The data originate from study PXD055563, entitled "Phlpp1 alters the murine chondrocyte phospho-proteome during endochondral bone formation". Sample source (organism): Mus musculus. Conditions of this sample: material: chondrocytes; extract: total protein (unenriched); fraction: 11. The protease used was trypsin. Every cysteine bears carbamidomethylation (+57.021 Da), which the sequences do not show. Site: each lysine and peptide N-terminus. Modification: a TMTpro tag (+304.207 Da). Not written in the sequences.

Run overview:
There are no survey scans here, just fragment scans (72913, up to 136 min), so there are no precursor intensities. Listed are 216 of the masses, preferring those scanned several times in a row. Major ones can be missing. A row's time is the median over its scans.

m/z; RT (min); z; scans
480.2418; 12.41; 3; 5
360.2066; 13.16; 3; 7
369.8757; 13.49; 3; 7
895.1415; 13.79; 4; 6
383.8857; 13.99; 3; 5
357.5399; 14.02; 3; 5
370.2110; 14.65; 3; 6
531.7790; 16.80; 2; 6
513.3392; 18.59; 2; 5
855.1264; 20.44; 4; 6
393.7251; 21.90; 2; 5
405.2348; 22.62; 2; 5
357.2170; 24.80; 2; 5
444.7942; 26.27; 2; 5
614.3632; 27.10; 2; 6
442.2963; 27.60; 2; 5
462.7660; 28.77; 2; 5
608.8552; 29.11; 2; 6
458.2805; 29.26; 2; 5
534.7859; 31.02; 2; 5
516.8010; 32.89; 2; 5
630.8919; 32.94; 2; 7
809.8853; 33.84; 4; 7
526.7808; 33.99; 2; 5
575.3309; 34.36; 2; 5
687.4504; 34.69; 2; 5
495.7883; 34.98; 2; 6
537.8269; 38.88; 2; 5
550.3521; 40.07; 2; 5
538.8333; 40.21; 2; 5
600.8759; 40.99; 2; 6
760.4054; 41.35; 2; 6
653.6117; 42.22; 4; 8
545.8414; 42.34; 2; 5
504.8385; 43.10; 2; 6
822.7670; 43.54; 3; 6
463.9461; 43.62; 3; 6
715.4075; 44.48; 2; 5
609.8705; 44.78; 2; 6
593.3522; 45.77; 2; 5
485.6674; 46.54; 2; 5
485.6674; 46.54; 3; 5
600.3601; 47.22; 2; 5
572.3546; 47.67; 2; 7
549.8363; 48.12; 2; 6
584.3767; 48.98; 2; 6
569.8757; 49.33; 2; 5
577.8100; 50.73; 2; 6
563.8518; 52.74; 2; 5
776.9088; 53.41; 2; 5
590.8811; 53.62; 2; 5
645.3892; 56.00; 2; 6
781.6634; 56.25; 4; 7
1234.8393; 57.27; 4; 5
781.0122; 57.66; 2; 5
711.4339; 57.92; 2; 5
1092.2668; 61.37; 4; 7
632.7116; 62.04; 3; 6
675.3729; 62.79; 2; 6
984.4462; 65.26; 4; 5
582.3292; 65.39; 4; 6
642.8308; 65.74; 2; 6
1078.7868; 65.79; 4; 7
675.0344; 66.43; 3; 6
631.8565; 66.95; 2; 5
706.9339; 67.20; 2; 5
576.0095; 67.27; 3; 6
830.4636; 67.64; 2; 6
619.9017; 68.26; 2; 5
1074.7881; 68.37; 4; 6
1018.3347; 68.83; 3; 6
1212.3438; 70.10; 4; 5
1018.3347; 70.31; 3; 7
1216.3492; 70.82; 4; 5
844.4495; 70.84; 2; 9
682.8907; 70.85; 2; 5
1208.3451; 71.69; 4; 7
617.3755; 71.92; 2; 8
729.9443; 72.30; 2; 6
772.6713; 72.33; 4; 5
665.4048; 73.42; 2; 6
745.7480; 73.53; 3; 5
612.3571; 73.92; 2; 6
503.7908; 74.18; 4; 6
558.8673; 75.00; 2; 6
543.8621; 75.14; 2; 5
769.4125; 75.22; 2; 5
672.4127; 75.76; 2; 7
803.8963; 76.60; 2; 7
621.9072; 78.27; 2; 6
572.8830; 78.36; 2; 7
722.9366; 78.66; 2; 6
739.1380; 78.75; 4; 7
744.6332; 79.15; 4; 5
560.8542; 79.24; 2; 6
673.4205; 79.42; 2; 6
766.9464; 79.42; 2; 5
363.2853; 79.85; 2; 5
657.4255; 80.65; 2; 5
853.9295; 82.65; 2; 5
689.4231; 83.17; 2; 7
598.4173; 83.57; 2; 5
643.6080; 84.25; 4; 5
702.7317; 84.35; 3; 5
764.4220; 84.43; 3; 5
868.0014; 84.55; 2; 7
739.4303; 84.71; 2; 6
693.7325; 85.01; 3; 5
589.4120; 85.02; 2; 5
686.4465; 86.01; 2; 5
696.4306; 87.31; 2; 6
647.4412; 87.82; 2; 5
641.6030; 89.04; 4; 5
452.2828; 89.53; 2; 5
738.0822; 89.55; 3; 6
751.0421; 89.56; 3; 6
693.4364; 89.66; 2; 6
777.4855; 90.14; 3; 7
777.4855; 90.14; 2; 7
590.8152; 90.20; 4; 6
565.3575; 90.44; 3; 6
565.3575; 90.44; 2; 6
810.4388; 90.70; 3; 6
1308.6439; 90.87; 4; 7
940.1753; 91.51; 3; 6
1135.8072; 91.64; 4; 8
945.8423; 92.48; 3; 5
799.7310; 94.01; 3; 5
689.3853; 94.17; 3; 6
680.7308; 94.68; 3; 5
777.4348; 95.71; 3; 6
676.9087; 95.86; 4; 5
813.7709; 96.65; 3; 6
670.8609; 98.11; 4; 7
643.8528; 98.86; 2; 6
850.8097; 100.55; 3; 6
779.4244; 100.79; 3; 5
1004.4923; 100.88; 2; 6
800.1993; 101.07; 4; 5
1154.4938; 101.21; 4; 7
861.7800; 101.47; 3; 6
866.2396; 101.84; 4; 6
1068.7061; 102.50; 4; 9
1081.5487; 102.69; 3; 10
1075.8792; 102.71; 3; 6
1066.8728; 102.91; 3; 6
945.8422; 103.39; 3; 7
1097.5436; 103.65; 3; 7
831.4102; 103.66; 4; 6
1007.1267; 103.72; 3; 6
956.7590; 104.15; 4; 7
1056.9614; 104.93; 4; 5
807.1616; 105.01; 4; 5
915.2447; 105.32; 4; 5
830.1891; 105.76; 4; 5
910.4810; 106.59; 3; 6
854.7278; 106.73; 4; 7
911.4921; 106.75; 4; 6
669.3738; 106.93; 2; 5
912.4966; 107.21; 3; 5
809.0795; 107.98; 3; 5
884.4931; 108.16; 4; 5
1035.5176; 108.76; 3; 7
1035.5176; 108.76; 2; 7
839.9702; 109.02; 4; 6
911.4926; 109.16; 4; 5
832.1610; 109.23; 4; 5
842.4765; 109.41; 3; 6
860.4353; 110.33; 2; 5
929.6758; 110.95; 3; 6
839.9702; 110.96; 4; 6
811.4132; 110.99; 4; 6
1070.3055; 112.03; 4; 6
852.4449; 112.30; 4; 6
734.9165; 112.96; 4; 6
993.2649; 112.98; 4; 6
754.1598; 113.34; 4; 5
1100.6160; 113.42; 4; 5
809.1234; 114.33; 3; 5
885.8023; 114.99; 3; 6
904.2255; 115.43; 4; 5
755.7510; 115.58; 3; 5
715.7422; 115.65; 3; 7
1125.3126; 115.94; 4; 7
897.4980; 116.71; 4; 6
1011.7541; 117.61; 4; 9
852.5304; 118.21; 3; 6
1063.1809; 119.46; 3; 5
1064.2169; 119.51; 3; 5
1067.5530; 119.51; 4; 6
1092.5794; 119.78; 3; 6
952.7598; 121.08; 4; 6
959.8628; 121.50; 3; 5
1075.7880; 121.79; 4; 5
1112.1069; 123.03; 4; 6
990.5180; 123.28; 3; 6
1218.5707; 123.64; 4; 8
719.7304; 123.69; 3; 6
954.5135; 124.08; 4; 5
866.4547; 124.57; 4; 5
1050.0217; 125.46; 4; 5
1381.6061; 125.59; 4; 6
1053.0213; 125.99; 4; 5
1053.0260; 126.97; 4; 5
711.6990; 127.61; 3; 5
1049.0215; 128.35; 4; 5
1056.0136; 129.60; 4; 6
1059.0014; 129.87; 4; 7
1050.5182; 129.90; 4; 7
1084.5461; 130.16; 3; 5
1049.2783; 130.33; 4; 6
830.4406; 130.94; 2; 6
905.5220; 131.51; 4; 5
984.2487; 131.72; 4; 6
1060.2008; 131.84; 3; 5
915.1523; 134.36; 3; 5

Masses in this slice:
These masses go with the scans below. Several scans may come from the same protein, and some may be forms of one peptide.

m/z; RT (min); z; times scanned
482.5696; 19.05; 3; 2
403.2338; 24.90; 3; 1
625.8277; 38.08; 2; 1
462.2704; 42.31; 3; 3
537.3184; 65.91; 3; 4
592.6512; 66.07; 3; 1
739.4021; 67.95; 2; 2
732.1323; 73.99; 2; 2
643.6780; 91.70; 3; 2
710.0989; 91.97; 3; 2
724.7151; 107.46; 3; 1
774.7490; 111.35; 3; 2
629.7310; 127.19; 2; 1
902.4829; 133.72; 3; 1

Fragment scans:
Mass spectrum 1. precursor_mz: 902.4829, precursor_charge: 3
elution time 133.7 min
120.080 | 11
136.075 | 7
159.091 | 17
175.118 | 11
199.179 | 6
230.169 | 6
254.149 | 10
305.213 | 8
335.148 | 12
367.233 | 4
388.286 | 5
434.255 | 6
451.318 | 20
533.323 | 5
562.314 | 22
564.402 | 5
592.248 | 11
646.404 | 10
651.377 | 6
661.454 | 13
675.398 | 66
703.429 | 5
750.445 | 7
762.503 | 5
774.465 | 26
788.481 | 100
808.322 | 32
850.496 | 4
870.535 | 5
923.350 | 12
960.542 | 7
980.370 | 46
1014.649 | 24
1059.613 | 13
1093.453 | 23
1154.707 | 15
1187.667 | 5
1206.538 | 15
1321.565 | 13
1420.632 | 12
Best candidate: EQLILLGTLVDLLGDSEQECR
Assignment confidence: 99%
Peak labels: 175.118 = y1, 305.213 = intact tag, 335.148 = y2, 434.255 = b1, 562.314 = b2, 592.248 = y4, 675.398 = b3, 788.481 = b4, 808.322 = y6, 923.350 = y7, 980.370 = y8, 1014.649 = b6, 1093.453 = y9, 1154.707 = b8-H2O, 1206.538 = y10, 1321.565 = y11, 1420.632 = y12

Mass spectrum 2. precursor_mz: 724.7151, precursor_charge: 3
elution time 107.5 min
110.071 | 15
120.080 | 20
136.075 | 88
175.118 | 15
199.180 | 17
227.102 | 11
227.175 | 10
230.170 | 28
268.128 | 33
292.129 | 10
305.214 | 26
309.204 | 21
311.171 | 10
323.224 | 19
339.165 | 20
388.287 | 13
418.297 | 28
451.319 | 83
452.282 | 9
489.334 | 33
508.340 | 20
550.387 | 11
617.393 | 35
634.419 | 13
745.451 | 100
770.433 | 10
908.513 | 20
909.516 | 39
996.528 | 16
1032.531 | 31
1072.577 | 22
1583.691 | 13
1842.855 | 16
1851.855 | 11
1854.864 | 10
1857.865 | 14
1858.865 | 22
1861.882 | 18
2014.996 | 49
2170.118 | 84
Best candidate: no peptide assigned

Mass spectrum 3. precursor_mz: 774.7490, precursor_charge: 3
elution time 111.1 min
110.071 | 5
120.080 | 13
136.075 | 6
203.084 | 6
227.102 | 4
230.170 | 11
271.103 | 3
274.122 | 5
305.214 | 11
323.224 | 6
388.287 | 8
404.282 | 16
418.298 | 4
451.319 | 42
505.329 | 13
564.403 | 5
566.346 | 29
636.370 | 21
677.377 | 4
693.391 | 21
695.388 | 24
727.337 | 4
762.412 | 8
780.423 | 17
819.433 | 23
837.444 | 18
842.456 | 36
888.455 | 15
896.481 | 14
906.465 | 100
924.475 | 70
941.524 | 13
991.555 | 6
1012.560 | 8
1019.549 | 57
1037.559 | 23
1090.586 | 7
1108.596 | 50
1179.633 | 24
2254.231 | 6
Best candidate: VTMGSGSLAAMAVFEDK
Assignment confidence: 99%
Peak labels: 120.080 = imm(F), 203.084 = internal AM, 274.122 = internal AAM, 305.214 = intact tag, 404.282 = b1, 451.319 = y1, 505.329 = b2, 566.346 = y2, 636.370 = b3, 677.377 = y3-H2O, 693.391 = b4, 695.388 = y3, 762.412 = b5-H2O, 780.423 = b5, 819.433 = b6-H2O, 837.444 = b6, 842.456 = y4, 896.481 = a7, 906.465 = b7-H2O, 924.475 = b7, 941.524 = y5, 1012.560 = y6, 1019.549 = b8-H2O, 1037.559 = b8, 1090.586 = b9-H2O, 1108.596 = b9, 1179.633 = b10

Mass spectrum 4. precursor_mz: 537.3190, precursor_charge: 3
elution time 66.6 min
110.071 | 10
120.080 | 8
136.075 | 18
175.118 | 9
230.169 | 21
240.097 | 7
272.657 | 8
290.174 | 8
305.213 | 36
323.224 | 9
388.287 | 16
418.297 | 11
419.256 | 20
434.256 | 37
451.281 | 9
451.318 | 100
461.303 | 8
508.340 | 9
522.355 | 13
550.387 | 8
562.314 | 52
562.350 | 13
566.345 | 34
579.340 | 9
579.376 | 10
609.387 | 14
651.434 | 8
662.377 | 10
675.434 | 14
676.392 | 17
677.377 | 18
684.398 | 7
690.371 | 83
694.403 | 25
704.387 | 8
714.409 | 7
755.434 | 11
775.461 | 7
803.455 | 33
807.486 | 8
Best candidate: EQQLLQDK
Assignment confidence: 99%
Peak labels: 305.213 = intact tag, 434.256 = b1, 451.318 = y1, 562.314 = b2, 566.345 = y2, 662.377 = a3, 676.392 = y3-H2O, 677.377 = y3-NH3, 690.371 = b3, 694.403 = y3, 775.461 = a4, 803.455 = b4, 807.486 = y4

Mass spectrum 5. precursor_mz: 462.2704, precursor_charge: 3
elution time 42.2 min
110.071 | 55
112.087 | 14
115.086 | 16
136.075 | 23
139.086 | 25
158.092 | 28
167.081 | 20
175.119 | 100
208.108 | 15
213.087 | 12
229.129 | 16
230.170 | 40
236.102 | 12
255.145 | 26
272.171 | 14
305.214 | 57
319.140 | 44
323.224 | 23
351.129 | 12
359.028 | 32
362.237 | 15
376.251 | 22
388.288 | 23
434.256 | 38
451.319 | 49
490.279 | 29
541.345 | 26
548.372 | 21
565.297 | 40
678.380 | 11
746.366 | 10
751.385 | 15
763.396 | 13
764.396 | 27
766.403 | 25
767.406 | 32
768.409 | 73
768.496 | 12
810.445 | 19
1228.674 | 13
Best candidate: GGRPGDGVLPR
Assignment confidence: 99%
Peak labels: 112.087 = imm(R-NH3), 158.092 = y1-NH3, 175.119 = y1, 255.145 = y2-NH3, 272.171 = y2, 305.214 = intact tag, 362.237 = b1, 541.345 = y5, 810.445 = y8

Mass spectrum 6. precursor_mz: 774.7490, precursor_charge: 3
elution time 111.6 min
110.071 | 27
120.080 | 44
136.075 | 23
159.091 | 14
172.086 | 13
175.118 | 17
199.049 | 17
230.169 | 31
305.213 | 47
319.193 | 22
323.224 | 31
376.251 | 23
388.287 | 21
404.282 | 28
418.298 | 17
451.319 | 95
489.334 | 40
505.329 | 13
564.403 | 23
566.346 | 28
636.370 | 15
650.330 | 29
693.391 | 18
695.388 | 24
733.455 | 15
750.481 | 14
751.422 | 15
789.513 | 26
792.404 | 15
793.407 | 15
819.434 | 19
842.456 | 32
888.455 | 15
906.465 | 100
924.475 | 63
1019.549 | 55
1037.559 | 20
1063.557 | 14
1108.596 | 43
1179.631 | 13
The same precursor as scan 3 and at about the same time. Shared peaks include scan 3's b7, b8, b9, b10, y1, y2, y3 and y4.
Best candidate: VTMGSGSLAAMAVFEDK
Assignment confidence: 99%
Peak labels: 120.080 = imm(F), 305.213 = intact tag, 404.282 = b1, 451.319 = y1, 505.329 = b2, 566.346 = y2, 636.370 = b3, 693.391 = b4, 695.388 = y3, 819.434 = b6-H2O, 842.456 = y4, 906.465 = b7-H2O, 924.475 = b7, 1019.549 = b8-H2O, 1037.559 = b8, 1108.596 = b9, 1179.631 = b10

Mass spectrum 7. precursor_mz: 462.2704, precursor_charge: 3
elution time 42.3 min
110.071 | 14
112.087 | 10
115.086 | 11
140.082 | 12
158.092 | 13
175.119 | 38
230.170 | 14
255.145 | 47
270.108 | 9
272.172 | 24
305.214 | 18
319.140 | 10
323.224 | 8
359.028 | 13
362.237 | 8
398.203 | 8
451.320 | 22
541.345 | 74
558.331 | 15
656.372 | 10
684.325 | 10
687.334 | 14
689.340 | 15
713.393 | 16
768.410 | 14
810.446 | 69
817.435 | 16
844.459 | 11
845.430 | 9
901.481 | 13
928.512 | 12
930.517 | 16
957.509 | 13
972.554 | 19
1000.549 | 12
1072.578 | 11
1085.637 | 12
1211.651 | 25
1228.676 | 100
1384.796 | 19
The same precursor as scan 5 and at about the same time. Recurring here: scan 5's b1, y1, y2, y5 and y8.
Best candidate: GGRPGDGVLPR
Assignment confidence: 99%
Peak labels: 112.087 = imm(R-NH3), 158.092 = y1-NH3, 175.119 = y1, 255.145 = y2-NH3, 270.108 = internal PGD, 272.172 = y2, 305.214 = intact tag, 362.237 = b1, 541.345 = y5, 558.331 = b3-NH3, 656.372 = y6, 713.393 = y7, 810.446 = y8, 844.459 = b6, 901.481 = b7, 972.554 = a8, 1000.549 = b8, 1384.796 = precursor

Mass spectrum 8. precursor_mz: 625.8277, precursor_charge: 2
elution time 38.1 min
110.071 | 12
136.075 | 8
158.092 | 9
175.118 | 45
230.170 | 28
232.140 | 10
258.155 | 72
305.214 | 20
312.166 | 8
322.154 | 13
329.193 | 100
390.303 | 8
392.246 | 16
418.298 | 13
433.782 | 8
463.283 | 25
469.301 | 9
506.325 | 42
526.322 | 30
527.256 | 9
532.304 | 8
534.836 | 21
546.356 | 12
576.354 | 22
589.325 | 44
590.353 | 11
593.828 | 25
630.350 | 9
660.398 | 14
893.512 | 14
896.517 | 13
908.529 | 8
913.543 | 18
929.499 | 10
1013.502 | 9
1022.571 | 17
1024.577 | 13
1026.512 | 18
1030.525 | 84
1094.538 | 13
Best candidate: LQNPGDM[Oxidation]R
Assignment confidence: 90%
Peak labels: 158.092 = y1-NH3, 175.118 = y1, 258.155 = y2-CH4SO, 305.214 = intact tag, 322.154 = y2, 390.303 = a1, 418.298 = b1, 527.256 = y5-CH4SO, 546.356 = b2, 593.828 = precursor-CH4SO 2+, 660.398 = b3, 929.499 = b6

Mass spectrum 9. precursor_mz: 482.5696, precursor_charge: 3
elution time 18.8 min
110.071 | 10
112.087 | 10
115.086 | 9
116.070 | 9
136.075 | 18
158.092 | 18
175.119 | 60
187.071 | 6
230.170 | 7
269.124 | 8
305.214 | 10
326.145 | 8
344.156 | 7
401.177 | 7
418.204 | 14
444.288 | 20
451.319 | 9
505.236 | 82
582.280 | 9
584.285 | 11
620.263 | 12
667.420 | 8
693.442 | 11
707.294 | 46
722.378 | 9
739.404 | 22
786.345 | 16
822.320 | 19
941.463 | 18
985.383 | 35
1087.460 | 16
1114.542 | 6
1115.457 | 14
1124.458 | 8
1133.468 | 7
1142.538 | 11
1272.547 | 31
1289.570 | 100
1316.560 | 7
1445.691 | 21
Best candidate: RYDSN[Deamidated]SGGER
Assignment confidence: 99%
Peak labels: 112.087 = imm(R-NH3), 136.075 = imm(Y), 158.092 = y1-NH3, 175.119 = y1, 187.071 = internal GE, 305.214 = intact tag, 344.156 = y3-NH3, 401.177 = y4-NH3, 418.204 = y4, 505.236 = y5, 620.263 = y6, 707.294 = y7, 722.378 = b3-NH3, 739.404 = b3, 822.320 = y8, 941.463 = b5, 985.383 = y9, 1114.542 = a8, 1142.538 = b8, 1445.691 = precursor

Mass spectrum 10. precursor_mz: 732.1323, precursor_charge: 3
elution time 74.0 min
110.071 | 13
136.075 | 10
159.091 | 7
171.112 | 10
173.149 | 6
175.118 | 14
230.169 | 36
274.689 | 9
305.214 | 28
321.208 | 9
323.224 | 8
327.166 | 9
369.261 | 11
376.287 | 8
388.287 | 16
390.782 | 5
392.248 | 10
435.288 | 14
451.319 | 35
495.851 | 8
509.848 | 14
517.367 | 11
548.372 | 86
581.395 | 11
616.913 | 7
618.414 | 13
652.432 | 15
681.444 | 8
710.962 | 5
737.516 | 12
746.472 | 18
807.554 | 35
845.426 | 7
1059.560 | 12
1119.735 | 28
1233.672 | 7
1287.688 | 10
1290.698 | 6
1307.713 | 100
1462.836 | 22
Best candidate: KAPLTLAGSPTPK as its M+1 isotope
Assignment confidence: 99%
Peak labels: 274.689 = y2 2+, 305.214 = intact tag, 369.261 = b1 2+, 451.319 = y1, 509.848 = b4 2+, 548.372 = y2, 616.913 = b6 2+, 652.432 = b7 2+, 737.516 = b1, 746.472 = y4, 1119.735 = b5

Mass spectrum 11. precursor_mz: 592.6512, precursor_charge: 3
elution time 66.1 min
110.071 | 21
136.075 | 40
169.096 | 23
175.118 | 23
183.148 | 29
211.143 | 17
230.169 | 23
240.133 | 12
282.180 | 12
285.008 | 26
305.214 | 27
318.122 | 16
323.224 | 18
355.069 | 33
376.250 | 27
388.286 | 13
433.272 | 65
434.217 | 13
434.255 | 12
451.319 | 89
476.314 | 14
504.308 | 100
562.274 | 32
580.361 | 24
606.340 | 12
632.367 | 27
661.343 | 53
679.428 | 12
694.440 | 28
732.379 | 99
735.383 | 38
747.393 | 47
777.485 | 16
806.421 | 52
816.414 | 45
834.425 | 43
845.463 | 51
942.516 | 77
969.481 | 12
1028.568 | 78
Best candidate: AGAQDSPLAVQVCR
Assignment confidence: 99%
Peak labels: 175.118 = y1, 183.148 = internal PL-CO, 211.143 = internal PL, 282.180 = internal PLA, 305.214 = intact tag, 318.122 = y2-NH3, 376.250 = b1, 433.272 = b2, 434.217 = y3, 476.314 = a3, 504.308 = b3, 562.274 = y4, 632.367 = b4, 661.343 = y5, 732.379 = y6, 747.393 = b5, 816.414 = b6-H2O, 834.425 = b6, 845.463 = y7, 942.516 = y8

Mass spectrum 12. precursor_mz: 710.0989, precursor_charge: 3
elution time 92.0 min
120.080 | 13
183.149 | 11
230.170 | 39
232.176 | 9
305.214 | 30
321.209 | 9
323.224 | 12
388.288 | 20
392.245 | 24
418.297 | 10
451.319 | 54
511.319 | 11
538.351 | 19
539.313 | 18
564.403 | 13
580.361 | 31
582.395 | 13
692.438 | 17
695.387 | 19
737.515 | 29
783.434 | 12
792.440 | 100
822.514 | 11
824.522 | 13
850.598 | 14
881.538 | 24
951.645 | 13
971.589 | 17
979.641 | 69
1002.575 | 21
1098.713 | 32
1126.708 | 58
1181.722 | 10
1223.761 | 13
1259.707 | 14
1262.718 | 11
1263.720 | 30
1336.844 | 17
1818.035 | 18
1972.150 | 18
Best candidate: KIEFPLPDEK
Assignment confidence: 99%
Peak labels: 120.080 = imm(F), 305.214 = intact tag, 451.319 = y1, 580.361 = y2, 695.387 = y3, 737.515 = b1, 792.440 = y4, 850.598 = b2, 951.645 = a3, 979.641 = b3, 1002.575 = y6, 1098.713 = a4, 1126.708 = b4, 1223.761 = b5, 1336.844 = b6

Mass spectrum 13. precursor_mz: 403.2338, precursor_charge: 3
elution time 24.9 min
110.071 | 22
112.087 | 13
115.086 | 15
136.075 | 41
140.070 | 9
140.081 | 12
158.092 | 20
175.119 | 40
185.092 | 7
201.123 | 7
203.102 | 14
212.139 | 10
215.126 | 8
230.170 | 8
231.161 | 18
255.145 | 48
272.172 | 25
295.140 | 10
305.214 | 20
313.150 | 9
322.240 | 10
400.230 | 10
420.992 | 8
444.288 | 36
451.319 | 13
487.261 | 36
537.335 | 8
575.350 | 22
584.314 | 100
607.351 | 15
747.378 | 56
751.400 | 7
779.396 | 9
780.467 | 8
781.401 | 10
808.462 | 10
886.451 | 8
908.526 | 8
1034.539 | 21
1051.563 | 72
Best candidate: RYPSQPR
Assignment confidence: 99%
Peak labels: 112.087 = imm(R-NH3), 136.075 = imm(Y), 158.092 = y1-NH3, 175.119 = y1, 185.092 = internal PS, 231.161 = b1 2+, 255.145 = y2-NH3, 272.172 = y2, 295.140 = internal PSQ-H2O, 305.214 = intact tag, 313.150 = internal PSQ, 400.230 = y3, 487.261 = y4, 584.314 = y5, 607.351 = b2-NH3, 747.378 = y6, 780.467 = a4, 808.462 = b4

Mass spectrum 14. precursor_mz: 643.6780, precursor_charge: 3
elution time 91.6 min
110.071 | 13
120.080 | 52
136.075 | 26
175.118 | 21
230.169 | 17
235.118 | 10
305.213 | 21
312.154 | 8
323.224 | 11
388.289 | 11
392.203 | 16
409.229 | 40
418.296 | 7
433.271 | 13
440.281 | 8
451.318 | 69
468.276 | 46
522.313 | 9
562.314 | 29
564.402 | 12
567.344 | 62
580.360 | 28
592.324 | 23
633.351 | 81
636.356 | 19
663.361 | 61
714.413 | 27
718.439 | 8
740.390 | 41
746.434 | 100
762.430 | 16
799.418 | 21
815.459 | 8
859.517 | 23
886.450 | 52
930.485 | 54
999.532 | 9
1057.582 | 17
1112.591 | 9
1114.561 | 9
Best candidate: YVFTDISYNIPHR
Assignment confidence: 99%
Peak labels: 110.071 = imm(H), 120.080 = imm(F), 136.075 = imm(Y), 175.118 = y1, 235.118 = internal PH, 305.213 = intact tag, 392.203 = y3-NH3, 409.229 = y3, 440.281 = a1, 468.276 = b1, 522.313 = y4, 567.344 = b2, 636.356 = y5, 714.413 = b3, 799.418 = y6, 815.459 = b4, 886.450 = y7, 930.485 = b5, 999.532 = y8, 1112.591 = b7-H2O, 1114.561 = y9
Likely co-fragmented peptide: QEALIESLCEK [z=3] - 451.318 = y1, 562.314 = b2, 580.360 = y2, 633.351 = b3, 740.390 = y3, 746.434 = b4, 859.517 = b5

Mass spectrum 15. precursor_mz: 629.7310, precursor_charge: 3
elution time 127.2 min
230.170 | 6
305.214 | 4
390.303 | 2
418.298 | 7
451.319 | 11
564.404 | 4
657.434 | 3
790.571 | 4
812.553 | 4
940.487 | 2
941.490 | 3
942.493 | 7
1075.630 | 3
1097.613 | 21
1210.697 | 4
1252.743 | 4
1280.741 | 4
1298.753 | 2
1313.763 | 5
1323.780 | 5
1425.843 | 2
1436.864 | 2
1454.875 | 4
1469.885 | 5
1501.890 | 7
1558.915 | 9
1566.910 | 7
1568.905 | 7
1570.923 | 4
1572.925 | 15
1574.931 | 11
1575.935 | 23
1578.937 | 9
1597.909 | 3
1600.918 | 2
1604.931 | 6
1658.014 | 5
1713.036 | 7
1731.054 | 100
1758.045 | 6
Best candidate: LGTLSALDILIK with a sodium ion in place of a proton (+21.982 Da); the site is not settled
Assignment confidence: 40%
Not ruled out: none of these (prob. 60%)
Peak labels: 305.214 = intact tag, 390.303 = a1, 418.298 = b1, 451.319 = y1, 564.404 = y2, 790.571 = y4, 1097.613 = b8, 1210.697 = b9, 1323.780 = b10, 1436.864 = b11, 1469.885 = y11

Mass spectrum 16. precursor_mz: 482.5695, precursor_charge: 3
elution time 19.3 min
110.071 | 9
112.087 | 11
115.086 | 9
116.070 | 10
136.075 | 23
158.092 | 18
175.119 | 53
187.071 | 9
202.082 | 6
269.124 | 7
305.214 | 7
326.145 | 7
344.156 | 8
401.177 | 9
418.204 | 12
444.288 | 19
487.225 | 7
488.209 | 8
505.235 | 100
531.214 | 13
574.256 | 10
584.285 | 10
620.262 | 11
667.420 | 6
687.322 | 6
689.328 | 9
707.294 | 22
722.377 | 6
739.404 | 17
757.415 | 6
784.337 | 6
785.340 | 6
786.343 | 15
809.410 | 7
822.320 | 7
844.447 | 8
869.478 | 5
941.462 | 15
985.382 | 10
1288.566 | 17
Same precursor as scan 9. Recurring here: scan 9's b5, y1, y4, y5, y6, y7, y8 and y9.
Best candidate: RYDSN[Deamidated]SGGER
Assignment confidence: 99%
Peak labels: 112.087 = imm(R-NH3), 136.075 = imm(Y), 158.092 = y1-NH3, 175.119 = y1, 187.071 = internal GE, 202.082 = internal SGG, 305.214 = intact tag, 344.156 = y3-NH3, 401.177 = y4-NH3, 418.204 = y4, 487.225 = y5-H2O, 488.209 = y5-NH3, 505.235 = y5, 620.262 = y6, 707.294 = y7, 722.377 = b3-NH3, 739.404 = b3, 809.410 = b4-NH3, 822.320 = y8, 941.462 = b5, 985.382 = y9

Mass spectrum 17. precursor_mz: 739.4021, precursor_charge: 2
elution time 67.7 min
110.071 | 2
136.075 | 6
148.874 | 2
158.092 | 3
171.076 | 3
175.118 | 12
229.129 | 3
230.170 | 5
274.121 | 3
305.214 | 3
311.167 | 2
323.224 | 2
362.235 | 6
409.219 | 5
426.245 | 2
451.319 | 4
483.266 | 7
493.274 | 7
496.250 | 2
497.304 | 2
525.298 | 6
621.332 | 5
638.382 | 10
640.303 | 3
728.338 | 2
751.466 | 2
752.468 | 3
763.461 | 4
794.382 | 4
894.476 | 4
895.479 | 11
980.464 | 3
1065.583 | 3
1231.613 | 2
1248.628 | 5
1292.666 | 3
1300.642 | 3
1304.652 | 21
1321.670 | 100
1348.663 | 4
Best candidate: GYLISGSSYAR
Assignment confidence: 99%
Peak labels: 136.075 = imm(Y), 158.092 = y1-NH3, 175.118 = y1, 229.129 = y2-NH3, 305.214 = intact tag, 362.235 = b1, 409.219 = y3, 496.250 = y4, 497.304 = a2, 525.298 = b2, 638.382 = b3, 640.303 = y6, 751.466 = b4

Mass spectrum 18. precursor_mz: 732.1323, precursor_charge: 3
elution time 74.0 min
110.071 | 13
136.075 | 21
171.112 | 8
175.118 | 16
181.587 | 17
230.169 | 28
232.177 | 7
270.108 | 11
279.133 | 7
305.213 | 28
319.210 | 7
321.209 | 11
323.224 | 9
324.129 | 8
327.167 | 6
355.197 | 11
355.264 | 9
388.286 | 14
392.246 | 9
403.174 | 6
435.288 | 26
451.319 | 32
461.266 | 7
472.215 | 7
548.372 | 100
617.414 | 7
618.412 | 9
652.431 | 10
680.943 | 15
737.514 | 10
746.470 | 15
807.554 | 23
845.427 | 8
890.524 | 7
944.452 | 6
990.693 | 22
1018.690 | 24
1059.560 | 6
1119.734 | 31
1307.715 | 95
Best candidate: KAPLTLAGSPTPK as its M+1 isotope
Assignment confidence: 99%
Peak labels: 305.213 = intact tag, 451.319 = y1, 548.372 = y2, 652.431 = b7 2+, 680.943 = b8 2+, 737.514 = b1, 746.470 = y4, 890.524 = y6, 990.693 = a4, 1018.690 = b4, 1119.734 = b5

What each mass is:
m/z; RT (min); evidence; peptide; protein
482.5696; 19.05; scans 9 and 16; RYDSN[Deamidated]SGGER; Psmc1
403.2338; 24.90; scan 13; RYPSQPR; Naglu
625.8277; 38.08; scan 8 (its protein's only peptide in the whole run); LQNPGDM[Oxidation]R; Polr1e (rests on one peptide)
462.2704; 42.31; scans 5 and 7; GGRPGDGVLPR; Ctc1
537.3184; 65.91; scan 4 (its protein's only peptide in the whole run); EQQLLQDK; Pnisr (rests on one peptide)
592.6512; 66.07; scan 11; AGAQDSPLAVQVCR; Grb14
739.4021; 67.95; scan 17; GYLISGSSYAR; Cand1
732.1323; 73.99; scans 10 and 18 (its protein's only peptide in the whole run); KAPLTLAGSPTPK as its M+1 isotope; Wiz (rests on one peptide)
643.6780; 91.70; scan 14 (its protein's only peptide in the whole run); YVFTDISYNIPHR; Mrps22 (rests on one peptide)
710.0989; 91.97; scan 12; KIEFPLPDEK; Psmc1
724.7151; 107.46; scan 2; unknown; -
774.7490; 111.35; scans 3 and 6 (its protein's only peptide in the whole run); VTMGSGSLAAMAVFEDK; Psmb7 (rests on one peptide)
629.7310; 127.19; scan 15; LGTLSALDILIK plus a sodium ion in place of a proton (+21.982 Da), site not determined (only a guess); Cand1, if the peptide is right
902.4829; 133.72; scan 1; EQLILLGTLVDLLGDSEQECR; Ctc1

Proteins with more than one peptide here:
- Scans 1, 5 and 7: 2 peptides of CST complex subunit CTC1 (Ctc1, Q5SUQ9). These scans cover residues 98-129 of its 1212 residues.
- Scans 9, 12 and 16: 2 peptides of 26S proteasome regulatory subunit 4 (Psmc1, P62192). These scans cover residues 294-303 and 350-359 of its 440 residues.